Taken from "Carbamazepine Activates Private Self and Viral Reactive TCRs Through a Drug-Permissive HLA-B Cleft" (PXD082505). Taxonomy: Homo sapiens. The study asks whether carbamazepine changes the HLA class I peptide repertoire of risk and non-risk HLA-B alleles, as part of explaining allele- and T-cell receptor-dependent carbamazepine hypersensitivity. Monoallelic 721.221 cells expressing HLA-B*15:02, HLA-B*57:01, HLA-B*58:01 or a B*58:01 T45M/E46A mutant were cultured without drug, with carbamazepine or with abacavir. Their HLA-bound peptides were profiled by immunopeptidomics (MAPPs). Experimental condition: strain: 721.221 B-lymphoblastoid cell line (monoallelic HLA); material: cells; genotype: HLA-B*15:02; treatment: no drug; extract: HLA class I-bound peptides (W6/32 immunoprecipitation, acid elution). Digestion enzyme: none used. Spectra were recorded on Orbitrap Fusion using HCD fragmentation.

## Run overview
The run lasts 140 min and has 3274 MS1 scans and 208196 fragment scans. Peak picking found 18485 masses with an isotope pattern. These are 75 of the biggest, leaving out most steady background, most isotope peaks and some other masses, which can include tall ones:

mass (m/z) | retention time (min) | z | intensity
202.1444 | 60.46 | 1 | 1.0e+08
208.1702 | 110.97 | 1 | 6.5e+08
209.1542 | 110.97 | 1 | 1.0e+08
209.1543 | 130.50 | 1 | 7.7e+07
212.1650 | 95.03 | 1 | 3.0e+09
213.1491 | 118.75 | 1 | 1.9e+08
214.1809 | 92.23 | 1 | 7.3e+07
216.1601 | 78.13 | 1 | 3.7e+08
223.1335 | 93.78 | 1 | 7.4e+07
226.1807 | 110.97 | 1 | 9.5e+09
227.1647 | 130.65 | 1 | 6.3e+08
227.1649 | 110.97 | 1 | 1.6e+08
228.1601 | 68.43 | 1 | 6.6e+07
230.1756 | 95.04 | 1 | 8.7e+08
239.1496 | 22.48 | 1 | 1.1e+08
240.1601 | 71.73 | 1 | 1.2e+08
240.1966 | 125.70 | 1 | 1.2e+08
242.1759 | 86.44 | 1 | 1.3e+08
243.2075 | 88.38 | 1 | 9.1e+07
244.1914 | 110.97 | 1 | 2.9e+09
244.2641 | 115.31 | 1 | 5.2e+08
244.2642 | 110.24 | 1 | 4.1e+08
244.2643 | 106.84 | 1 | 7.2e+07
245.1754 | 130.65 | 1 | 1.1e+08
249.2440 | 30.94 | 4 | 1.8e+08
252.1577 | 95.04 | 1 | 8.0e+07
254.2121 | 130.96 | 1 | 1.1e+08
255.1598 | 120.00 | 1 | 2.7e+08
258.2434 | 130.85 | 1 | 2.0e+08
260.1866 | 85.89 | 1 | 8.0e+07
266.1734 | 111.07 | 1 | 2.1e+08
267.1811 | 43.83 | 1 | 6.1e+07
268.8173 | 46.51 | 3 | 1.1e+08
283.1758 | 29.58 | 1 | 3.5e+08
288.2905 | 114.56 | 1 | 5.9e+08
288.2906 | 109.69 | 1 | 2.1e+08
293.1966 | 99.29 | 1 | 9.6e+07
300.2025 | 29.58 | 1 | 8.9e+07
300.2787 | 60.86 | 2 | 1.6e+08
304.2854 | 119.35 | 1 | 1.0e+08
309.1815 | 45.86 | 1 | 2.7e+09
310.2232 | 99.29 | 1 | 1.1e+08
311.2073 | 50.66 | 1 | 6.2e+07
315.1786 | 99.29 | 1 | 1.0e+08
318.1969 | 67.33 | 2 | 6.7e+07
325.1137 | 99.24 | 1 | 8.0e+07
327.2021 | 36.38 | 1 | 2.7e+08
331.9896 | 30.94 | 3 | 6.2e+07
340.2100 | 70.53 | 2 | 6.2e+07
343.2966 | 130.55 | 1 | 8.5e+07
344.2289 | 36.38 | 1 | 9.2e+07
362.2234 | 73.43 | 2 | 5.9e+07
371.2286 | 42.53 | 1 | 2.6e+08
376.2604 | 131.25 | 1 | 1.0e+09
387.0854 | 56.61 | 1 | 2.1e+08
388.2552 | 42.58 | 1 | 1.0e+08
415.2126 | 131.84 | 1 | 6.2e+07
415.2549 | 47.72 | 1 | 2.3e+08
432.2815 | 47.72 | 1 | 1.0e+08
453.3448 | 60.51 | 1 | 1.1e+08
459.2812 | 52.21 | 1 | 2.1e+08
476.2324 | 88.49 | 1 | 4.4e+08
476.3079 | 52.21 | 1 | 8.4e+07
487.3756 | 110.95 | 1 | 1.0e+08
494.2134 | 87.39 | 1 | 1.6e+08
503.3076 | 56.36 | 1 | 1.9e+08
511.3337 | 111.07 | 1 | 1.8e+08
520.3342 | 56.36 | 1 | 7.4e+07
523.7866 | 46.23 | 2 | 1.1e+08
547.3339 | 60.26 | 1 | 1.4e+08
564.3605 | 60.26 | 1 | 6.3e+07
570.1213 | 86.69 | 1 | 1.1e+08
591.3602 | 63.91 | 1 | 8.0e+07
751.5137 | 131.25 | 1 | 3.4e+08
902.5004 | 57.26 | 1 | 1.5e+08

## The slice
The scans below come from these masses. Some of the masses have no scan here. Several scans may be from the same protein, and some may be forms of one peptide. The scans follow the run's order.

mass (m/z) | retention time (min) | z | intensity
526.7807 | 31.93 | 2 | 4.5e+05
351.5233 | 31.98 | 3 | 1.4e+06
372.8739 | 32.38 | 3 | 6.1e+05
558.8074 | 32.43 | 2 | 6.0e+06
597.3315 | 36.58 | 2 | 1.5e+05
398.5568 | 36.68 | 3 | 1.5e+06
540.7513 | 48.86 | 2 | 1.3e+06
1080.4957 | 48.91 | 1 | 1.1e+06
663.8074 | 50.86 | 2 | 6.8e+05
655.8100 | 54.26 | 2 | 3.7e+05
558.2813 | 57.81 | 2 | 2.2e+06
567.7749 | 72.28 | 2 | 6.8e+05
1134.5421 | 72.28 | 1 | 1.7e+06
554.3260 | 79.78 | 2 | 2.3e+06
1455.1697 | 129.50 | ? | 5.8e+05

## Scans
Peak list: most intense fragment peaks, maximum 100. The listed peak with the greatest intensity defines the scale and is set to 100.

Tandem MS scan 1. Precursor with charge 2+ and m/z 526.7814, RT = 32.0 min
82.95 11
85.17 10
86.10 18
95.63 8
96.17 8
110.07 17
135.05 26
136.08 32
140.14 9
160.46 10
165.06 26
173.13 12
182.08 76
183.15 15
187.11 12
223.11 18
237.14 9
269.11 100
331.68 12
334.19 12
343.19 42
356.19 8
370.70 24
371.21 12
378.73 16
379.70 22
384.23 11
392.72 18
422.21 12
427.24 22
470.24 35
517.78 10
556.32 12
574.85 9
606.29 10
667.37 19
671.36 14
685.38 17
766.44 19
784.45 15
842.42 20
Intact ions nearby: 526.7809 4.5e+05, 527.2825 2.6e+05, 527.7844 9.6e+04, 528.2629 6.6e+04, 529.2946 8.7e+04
Ions assigned:
182.08	y1 +Y
269.11	y2 +S
606.29	y5 +HTV
842.42	y7 +HV
470.24	y8²⁺ +P
685.38	b6
343.19	b6²⁺
784.45	b7 +V
392.72	b7²⁺
667.37	b6-H2O
334.19	b6-H2O²⁺
766.44	b7-H2O
427.24	b8-H2O²⁺
183.15	a2
517.78	prec-H2O²⁺
187.11	int VS
237.14	int HV
671.36	int PHVHTV
86.10	L/I immonium
110.07	H immonium
136.08	Y immonium
Peptide: LPHVHTVSY (prob. 99%)

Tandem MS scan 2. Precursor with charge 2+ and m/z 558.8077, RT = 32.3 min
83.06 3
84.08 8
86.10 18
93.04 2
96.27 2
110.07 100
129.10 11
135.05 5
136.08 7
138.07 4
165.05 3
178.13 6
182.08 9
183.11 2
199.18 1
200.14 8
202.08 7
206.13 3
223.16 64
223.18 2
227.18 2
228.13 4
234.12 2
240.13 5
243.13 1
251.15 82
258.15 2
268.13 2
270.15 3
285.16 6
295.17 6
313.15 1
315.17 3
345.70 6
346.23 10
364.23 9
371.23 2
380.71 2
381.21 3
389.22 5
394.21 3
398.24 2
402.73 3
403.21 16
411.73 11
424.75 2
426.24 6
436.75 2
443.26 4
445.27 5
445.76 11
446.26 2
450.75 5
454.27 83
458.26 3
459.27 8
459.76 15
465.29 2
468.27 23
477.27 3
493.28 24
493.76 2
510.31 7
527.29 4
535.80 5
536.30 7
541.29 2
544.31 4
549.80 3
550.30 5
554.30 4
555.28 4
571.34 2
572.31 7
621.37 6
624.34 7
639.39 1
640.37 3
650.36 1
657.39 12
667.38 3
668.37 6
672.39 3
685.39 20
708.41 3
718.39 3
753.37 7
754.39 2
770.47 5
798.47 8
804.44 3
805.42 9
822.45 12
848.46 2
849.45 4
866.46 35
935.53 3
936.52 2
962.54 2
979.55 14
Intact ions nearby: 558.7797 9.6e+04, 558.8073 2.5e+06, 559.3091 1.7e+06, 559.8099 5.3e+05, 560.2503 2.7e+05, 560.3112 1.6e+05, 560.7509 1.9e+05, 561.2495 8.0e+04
Ions assigned:
182.08	y1 +Y
295.17	y2 +I
624.34	y5 +KSN
753.37	y6 +E
866.46	y7 +L
979.55	y8 +L
251.15	b2 +HL
364.23	b3 +L
493.28	b4 +E
621.37	b5 +K
708.41	b6 +S
822.45	b7 +N
411.73	b7²⁺
935.53	b8 +I
468.27	b8²⁺
346.23	b3-H2O
345.70	b6-H2O²⁺
804.44	b7-H2O
805.42	b7-NH3
402.73	b7-H2O²⁺
403.21	b7-NH3²⁺
459.27	b8-H2O²⁺
459.76	b8-NH3²⁺
223.16	a2
465.29	a4
549.80	prec-H2O²⁺
550.30	prec-NH3²⁺
199.18	int LL-CO
200.14	int NI-CO
202.08	int SN
227.18	int LL
228.13	int NI
240.13	int EK-H2O
243.13	int LE
258.15	int EK
315.17	int SNI
371.23	int LEK
443.26	int KSNI
458.26	int LEKS
84.08	K-NH3 immonium
86.10	L/I immonium
110.07	H immonium
136.08	Y immonium
Peptide: HLLEKSNIY (prob. 99%)

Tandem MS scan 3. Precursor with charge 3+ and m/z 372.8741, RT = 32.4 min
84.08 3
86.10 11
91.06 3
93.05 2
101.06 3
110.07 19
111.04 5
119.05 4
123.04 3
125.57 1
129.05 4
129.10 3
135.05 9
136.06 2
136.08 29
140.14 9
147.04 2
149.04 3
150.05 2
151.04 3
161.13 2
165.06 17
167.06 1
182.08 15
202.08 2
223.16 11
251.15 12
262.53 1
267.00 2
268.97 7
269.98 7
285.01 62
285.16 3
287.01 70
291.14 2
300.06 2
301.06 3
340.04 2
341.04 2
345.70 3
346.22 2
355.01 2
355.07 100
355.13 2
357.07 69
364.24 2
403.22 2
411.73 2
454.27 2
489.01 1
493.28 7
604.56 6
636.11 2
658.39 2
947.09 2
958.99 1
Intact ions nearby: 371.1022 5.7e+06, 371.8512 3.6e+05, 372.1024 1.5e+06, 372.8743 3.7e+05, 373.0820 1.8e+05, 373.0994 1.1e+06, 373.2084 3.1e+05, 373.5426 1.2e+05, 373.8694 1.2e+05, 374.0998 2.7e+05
The same neutral mass as scan 2, at another charge and at about the same time. Recurring here: scan 2's b2, b3, b4, b7²⁺ and y1.
Ions assigned:
182.08	y1 +Y
251.15	b2 +HL
364.24	b3 +L
493.28	b4 +E
411.73	b7²⁺ +KSN
346.22	b3-H2O
345.70	b6-H2O²⁺
403.22	b7-NH3²⁺
223.16	a2
84.08	K-NH3 immonium
86.10	L/I immonium
110.07	H immonium
136.08	Y immonium
Peptide: HLLEKSNIY (prob. 98%)

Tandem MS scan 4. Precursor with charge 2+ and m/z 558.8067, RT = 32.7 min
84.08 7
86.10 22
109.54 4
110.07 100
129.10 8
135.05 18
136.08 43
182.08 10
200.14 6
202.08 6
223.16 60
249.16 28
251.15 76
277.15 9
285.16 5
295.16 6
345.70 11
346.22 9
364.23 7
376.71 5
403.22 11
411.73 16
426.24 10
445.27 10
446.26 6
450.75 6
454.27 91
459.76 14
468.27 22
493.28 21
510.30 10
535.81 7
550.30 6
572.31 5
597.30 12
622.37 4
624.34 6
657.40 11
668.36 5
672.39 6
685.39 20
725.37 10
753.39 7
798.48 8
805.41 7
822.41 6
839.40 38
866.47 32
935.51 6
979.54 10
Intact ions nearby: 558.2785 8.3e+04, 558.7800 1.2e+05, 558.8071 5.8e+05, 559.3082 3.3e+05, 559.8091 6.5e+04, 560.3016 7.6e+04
The same neutral mass as scan 3, at another charge and at about the same time. Shared peaks include that scan's b2, b3, b4, b7²⁺ and y1.
Ions assigned:
182.08	y1 +Y
295.16	y2 +I
624.34	y5 +KSN
753.39	y6 +E
866.47	y7 +L
979.54	y8 +L
251.15	b2 +HL
364.23	b3 +L
493.28	b4 +E
411.73	b7²⁺ +KSN
935.51	b8 +I
468.27	b8²⁺
277.15	y2-H2O
346.22	b3-H2O
345.70	b6-H2O²⁺
805.41	b7-NH3
403.22	b7-NH3²⁺
459.76	b8-NH3²⁺
223.16	a2
550.30	prec-NH3²⁺
202.08	int SN
84.08	K-NH3 immonium
86.10	L/I immonium
110.07	H immonium
136.08	Y immonium
Peptide: HLLEKSNIY (prob. 99%)

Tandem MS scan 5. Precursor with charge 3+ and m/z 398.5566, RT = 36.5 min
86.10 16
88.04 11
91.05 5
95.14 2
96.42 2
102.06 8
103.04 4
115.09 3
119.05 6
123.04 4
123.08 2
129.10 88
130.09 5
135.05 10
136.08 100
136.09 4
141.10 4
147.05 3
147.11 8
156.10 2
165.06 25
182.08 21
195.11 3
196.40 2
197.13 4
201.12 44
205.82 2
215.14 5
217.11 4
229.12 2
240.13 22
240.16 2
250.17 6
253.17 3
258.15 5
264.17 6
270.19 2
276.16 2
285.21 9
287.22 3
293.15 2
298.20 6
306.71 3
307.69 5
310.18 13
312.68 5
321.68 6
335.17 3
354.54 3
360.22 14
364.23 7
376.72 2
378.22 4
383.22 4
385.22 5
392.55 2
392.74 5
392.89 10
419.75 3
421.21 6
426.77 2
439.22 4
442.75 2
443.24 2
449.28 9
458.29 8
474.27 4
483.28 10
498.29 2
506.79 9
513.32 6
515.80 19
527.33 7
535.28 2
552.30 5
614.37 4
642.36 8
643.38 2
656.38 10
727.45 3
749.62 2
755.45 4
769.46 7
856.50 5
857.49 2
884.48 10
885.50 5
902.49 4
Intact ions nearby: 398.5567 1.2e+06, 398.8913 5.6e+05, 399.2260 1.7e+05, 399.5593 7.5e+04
Ions assigned:
182.08	y1 +Y
310.18	y2 +K
439.22	y3 +E
552.30	y4 +L
483.28	y7²⁺ +RKE
360.22	y8³⁺ +I
229.12	b2 +DI
385.22	b3 +R
513.32	b4 +K
642.36	b5 +E
321.68	b5²⁺
755.45	b6 +L
378.22	b6²⁺
884.48	b7 +E
506.79	b8²⁺ +K
293.15	y2-NH3
421.21	y3-H2O
535.28	y4-NH3
474.27	y7-H2O²⁺
312.68	b5-H2O²⁺
498.29	b8-NH3²⁺
88.04	a1
201.12	a2
614.37	a5
727.45	a6
856.50	a7
392.55	prec-H2O³⁺
392.89	prec-NH3³⁺
240.13	int KE-H2O
258.15	int KE
270.19	int IR
285.21	int RK
527.33	int IRKE
86.10	L/I immonium
102.06	E immonium
136.08	Y immonium
Peptide: DIRKELEKY (prob. 99%)

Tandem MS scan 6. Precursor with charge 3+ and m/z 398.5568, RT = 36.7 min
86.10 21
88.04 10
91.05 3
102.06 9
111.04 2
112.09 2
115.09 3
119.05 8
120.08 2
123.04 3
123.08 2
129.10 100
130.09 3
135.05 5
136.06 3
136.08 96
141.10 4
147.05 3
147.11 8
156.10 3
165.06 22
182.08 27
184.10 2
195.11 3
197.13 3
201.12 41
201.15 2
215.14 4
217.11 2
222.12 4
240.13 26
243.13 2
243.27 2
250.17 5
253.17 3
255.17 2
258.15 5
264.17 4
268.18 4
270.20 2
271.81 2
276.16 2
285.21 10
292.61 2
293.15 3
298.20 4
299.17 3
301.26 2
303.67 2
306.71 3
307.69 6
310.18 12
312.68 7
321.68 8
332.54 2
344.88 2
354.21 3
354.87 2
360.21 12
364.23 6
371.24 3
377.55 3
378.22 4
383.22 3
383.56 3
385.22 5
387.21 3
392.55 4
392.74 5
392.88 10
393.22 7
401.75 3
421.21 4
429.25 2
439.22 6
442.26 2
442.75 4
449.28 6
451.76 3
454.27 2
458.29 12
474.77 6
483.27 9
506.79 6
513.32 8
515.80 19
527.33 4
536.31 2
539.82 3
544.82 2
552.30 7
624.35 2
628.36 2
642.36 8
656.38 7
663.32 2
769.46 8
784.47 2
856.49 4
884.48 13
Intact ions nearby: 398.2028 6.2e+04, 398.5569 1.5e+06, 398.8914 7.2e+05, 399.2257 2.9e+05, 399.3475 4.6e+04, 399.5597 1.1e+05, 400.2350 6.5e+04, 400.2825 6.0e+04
Same precursor as scan 5 and at about the same time. The peaks in common include that scan's b7, b8²⁺, y1, y2, y3, y4, y7²⁺ and y8³⁺.
Ions assigned:
182.08	y1 +Y
310.18	y2 +K
439.22	y3 +E
552.30	y4 +L
483.27	y7²⁺ +RKE
539.82	y8²⁺ +I
360.21	y8³⁺
385.22	b3 +DIR
513.32	b4 +K
642.36	b5 +E
321.68	b5²⁺
378.22	b6²⁺ +L
884.48	b7 +E
442.75	b7²⁺
506.79	b8²⁺ +K
293.15	y2-NH3
421.21	y3-H2O
474.77	y7-NH3²⁺
624.35	b5-H2O
312.68	b5-H2O²⁺
88.04	a1
201.12	a2
856.49	a7
392.55	prec-H2O³⁺
392.88	prec-NH3³⁺
215.14	int EL-CO
240.13	int KE-H2O
243.13	int EL
258.15	int KE
270.20	int IR
285.21	int RK
527.33	int IRKE
86.10	L/I immonium
102.06	E immonium
112.09	R-NH3 immonium
136.08	Y immonium
Peptide: DIRKELEKY (prob. 99%)

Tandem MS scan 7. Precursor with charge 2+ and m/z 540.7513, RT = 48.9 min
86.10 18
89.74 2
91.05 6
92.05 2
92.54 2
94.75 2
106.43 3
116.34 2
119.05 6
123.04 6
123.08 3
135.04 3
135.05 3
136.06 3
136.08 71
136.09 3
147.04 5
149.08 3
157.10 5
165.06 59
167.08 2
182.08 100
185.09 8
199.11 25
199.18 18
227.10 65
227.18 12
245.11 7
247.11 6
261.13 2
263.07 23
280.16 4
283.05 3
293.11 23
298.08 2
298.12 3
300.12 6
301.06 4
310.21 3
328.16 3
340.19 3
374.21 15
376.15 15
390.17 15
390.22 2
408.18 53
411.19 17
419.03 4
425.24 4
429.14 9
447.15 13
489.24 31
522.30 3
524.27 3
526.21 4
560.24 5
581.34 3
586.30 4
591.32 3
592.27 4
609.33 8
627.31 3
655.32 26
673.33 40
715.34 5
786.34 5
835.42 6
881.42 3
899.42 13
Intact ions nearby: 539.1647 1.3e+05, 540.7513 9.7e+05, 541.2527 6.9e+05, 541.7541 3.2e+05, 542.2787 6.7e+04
Ions assigned:
182.08	y1 +Y
408.18	y3 +PE
592.27	y5 +PS
227.18	b2 +IL
374.21	b3 +M[+15.9949]
489.24	b4 +D
586.30	b5 +P
673.33	b6 +S
899.42	b8 +PE
293.11	y2-H2O
390.17	y3-H2O
310.21	b3-CH4SO
609.33	b6-CH4SO
655.32	b6-H2O
835.42	b8-CH4SO
881.42	b8-H2O
199.18	a2
157.10	int PS-CO
167.08	int PS-H2O
185.09	int PS
199.11	int PE-CO
227.10	int PE
261.13	int LM[+15.9949]
263.07	int M[+15.9949]D
300.12	int DPS
376.15	int LM[+15.9949]D
411.19	int PSPE
447.15	int M[+15.9949]DPS
86.10	L/I immonium
136.08	Y immonium
Peptide: ILM[+15.9949]DPSPEY (prob. 99%)

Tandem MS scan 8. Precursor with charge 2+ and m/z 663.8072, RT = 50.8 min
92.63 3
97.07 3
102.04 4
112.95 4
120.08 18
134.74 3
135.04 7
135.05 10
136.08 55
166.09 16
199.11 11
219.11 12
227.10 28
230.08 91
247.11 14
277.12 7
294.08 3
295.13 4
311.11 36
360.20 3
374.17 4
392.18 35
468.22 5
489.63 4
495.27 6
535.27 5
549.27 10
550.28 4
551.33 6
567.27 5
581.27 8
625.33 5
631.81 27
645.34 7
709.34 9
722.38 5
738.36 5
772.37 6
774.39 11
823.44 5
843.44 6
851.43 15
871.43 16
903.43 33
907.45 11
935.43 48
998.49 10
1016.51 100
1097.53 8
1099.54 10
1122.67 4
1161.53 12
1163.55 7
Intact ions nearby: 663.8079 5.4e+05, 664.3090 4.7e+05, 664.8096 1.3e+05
Ions assigned:
166.09	y1 +F
295.13	y2 +E
392.18	y3 +P
774.39	y6 +RPE
903.43	y7 +E
1016.51	y8 +I
1163.55	y9 +M[+15.9949]
311.11	b2 +YM[+15.9949]
709.34	b5 +IER
935.43	b7 +PE
468.22	b7²⁺
1161.53	b9 +PE
581.27	b9²⁺
277.12	y2-H2O
374.17	y3-H2O
998.49	y8-H2O
1099.54	y9-CH4SO
247.11	b2-CH4SO
645.34	b5-CH4SO
871.43	b7-CH4SO
1097.53	b9-CH4SO
631.81	prec-CH4SO²⁺
199.11	int PE-CO
227.10	int PE
120.08	F immonium
136.08	Y immonium
Peptide: YM[+15.9949]IERPEPEF (prob. 99%)

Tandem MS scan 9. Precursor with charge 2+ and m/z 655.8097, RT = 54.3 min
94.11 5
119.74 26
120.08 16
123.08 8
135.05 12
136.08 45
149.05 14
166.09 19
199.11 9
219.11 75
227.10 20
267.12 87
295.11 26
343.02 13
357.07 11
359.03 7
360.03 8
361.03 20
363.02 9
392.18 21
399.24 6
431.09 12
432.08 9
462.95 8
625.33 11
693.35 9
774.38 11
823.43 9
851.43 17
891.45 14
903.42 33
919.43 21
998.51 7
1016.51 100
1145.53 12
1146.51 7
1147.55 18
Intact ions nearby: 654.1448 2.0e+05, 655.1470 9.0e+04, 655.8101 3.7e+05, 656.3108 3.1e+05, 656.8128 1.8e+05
Against scan 8, the neutral mass is about 15.99 Da lighter. Shared peaks include scan 8's y1, y3, y6, y7 and y8. Shifted by that mass: that scan's b2 to 295.11, b5 to 693.35, b7 to 919.43, b9 to 1145.53, y9 to 1147.55.
Ions assigned:
166.09	y1 +F
392.18	y3 +PE
774.38	y6 +RPE
903.42	y7 +E
1016.51	y8 +I
1147.55	y9 +M
295.11	b2 +YM
693.35	b5 +IER
919.43	b7 +PE
1145.53	b9 +PE
998.51	y8-H2O
267.12	a2
199.11	int PE-CO
227.10	int PE
399.24	int IER
120.08	F immonium
136.08	Y immonium
Peptide: YMIERPEPEF (prob. 99%)

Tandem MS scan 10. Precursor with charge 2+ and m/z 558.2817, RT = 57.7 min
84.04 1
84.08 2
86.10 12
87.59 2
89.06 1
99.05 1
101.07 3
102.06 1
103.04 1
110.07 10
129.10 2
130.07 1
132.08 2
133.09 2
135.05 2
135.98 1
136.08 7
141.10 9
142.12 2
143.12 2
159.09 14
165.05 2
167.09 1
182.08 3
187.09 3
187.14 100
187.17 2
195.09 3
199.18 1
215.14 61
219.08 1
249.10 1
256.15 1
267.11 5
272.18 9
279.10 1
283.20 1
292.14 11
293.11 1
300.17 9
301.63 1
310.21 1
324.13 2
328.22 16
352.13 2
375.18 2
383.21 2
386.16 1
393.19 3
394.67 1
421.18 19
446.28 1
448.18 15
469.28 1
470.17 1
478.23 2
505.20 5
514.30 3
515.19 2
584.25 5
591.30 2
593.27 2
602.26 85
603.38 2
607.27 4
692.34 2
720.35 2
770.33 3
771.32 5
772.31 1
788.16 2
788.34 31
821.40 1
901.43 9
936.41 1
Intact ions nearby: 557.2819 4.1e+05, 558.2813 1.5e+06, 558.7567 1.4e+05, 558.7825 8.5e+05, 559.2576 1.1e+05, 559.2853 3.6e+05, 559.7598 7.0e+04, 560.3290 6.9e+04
Ions assigned:
182.08	y1 +Y
448.18	y3 +HE
505.20	y4 +G
602.26	y5 +P
301.63	y5²⁺
788.34	y6 +W
394.67	y6²⁺
901.43	y7 +L
215.14	b2 +TL
328.22	b3 +L
514.30	b4 +W
293.11	y2-H2O
584.25	y5-H2O
770.33	y6-H2O
310.21	b3-H2O
187.14	a2
195.09	int GH
249.10	int HE-H2O
267.11	int HE
272.18	int LW-CO
292.14	int PGH
300.17	int LW
324.13	int GHE
421.18	int PGHE
84.04	E-H2O immonium
86.10	L/I immonium
102.06	E immonium
110.07	H immonium
136.08	Y immonium
159.09	W immonium
Peptide: TLLWPGHEY (prob. 99%)

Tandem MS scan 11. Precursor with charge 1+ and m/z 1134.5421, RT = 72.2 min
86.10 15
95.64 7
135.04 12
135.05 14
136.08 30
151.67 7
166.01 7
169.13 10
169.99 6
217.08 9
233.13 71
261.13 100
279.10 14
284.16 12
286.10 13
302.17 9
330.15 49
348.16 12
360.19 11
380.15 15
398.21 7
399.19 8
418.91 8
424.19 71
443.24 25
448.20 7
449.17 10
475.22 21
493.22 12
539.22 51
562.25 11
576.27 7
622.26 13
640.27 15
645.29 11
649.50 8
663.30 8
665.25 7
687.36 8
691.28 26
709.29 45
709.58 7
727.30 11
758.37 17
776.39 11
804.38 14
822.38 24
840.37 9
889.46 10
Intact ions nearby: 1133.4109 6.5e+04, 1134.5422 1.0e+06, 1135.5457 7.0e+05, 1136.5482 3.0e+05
Ions assigned:
261.13	b2 +M[+15.9949]L
424.19	b3 +Y
539.22	b4 +D
640.27	b5 +T
727.30	b6 +S
840.37	b7 +I
360.19	b3-CH4SO
475.22	b4-CH4SO
576.27	b5-CH4SO
622.26	b5-H2O
663.30	b6-CH4SO
709.29	b6-H2O
822.38	b7-H2O
233.13	a2
217.08	int DT
279.10	int YD
284.16	int TSI-H2O
302.17	int TSI
380.15	int YDT
86.10	L/I immonium
136.08	Y immonium
Peptide: M[+15.9949]LYDTSILY (prob. 99%)

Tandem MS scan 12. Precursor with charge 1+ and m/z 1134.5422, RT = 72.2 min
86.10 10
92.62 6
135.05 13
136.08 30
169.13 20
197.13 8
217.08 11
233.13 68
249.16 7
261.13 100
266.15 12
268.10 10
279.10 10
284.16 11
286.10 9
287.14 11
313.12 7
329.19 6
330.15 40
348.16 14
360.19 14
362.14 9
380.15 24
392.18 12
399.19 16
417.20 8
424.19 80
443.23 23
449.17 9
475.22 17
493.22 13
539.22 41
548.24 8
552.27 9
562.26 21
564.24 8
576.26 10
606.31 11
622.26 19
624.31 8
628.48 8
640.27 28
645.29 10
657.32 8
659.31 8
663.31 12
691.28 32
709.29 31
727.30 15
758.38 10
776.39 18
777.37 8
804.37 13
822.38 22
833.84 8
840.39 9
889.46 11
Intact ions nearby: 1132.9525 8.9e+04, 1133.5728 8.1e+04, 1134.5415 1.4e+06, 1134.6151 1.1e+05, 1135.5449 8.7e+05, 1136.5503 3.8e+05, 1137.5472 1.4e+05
Same precursor as scan 11 and at about the same time. Recurring here: scan 11's b2, b3, b4, b5, b6 and b7.
Ions assigned:
261.13	b2 +M[+15.9949]L
424.19	b3 +Y
539.22	b4 +D
640.27	b5 +T
727.30	b6 +S
840.39	b7 +I
197.13	b2-CH4SO
360.19	b3-CH4SO
475.22	b4-CH4SO
622.26	b5-H2O
709.29	b6-H2O
776.39	b7-CH4SO
822.38	b7-H2O
889.46	b8-CH4SO
233.13	a2
217.08	int DT
279.10	int YD
362.14	int YDT-H2O
380.15	int YDT
392.18	int LYD
417.20	int DTSI
86.10	L/I immonium
136.08	Y immonium
Peptide: M[+15.9949]LYDTSILY (prob. 99%)

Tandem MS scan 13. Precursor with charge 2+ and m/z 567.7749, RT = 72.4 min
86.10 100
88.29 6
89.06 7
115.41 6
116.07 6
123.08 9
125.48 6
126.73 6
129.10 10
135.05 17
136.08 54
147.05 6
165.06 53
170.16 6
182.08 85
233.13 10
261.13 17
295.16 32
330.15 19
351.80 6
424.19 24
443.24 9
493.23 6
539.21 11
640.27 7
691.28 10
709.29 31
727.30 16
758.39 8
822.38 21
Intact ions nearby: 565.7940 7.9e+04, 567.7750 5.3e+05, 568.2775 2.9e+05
Same neutral mass as scan 12, at another charge and at about the same time. Recurring here: that scan's b2, b3, b4, b5 and b6.
Ions assigned:
182.08	y1 +Y
295.16	y2 +L
261.13	b2 +M[+15.9949]L
424.19	b3 +Y
539.21	b4 +D
640.27	b5 +T
727.30	b6 +S
709.29	b6-H2O
822.38	b7-H2O
233.13	a2
493.23	int LYDT
86.10	L/I immonium
136.08	Y immonium
Peptide: M[+15.9949]LYDTSILY (prob. 99%)

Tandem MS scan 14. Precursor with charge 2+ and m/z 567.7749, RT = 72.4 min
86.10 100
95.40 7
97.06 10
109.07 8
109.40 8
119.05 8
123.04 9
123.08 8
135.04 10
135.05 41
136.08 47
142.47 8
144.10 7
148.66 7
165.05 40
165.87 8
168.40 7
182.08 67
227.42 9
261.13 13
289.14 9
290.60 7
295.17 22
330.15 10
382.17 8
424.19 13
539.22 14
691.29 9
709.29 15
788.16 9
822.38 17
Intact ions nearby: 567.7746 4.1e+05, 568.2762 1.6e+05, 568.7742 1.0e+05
The same precursor as scan 13 and at about the same time. Shared peaks include scan 13's b2, b3, b4, y1 and y2.
Ions assigned:
182.08	y1 +Y
295.17	y2 +L
261.13	b2 +M[+15.9949]L
424.19	b3 +Y
539.22	b4 +D
709.29	b6-H2O
822.38	b7-H2O
86.10	L/I immonium
136.08	Y immonium
Peptide: M[+15.9949]LYDTSILY (prob. 99%)

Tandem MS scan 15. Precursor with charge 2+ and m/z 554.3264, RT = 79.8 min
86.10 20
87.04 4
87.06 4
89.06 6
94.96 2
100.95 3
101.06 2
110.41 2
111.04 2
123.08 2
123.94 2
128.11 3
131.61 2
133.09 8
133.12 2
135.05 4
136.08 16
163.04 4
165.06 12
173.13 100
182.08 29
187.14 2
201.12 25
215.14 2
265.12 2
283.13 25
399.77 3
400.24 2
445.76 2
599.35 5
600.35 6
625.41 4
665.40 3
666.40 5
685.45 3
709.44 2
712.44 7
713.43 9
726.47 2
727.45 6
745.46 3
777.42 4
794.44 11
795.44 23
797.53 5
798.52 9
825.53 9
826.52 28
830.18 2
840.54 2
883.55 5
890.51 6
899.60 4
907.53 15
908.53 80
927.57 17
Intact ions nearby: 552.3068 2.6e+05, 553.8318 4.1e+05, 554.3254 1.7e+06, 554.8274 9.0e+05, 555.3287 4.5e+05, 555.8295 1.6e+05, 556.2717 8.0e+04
Ions assigned:
182.08	y1 +Y
283.13	y2 +T
665.40	y5 +RLL
794.44	y6 +E
907.53	y7 +L
201.12	b2 +SL
599.35	b5 +LER
712.44	b6 +L
825.53	b7 +L
265.12	y2-H2O
777.42	y6-NH3
173.13	a2
797.53	a7
187.14	int LT-CO
215.14	int LT
86.10	L/I immonium
136.08	Y immonium
Peptide: SLLERLLTY (prob. 99%)

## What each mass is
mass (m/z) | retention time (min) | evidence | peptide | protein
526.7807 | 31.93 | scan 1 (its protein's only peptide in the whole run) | LPHVHTVSY | TPP1 (rests on one peptide)
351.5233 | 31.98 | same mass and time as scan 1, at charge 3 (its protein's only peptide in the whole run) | LPHVHTVSY | TPP1 (rests on one peptide)
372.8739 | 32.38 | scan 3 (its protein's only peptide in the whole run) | HLLEKSNIY | HELLS (rests on one peptide)
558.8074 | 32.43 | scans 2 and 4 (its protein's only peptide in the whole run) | HLLEKSNIY | HELLS (rests on one peptide)
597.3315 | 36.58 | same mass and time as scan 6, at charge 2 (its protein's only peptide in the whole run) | DIRKELEKY | VASH2 (rests on one peptide)
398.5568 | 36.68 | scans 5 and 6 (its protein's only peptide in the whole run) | DIRKELEKY | VASH2 (rests on one peptide)
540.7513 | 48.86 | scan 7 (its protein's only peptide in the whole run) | ILM[+15.9949]DPSPEY | DNMT1 (rests on one peptide)
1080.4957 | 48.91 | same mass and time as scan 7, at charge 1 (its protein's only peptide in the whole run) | ILM[+15.9949]DPSPEY | DNMT1 (rests on one peptide)
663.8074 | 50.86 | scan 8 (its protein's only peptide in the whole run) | YM[+15.9949]IERPEPEF | PDCD10 (rests on one peptide)
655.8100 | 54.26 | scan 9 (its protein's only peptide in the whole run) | YMIERPEPEF | PDCD10 (rests on one peptide)
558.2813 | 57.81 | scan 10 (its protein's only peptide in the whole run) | TLLWPGHEY | PNKD (rests on one peptide)
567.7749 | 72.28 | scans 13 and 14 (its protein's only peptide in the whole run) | M[+15.9949]LYDTSILY | EXOSC2 (rests on one peptide)
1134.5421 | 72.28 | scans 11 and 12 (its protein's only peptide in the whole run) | M[+15.9949]LYDTSILY | EXOSC2 (rests on one peptide)
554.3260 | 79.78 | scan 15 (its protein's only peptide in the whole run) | SLLERLLTY | MOV10 (rests on one peptide)
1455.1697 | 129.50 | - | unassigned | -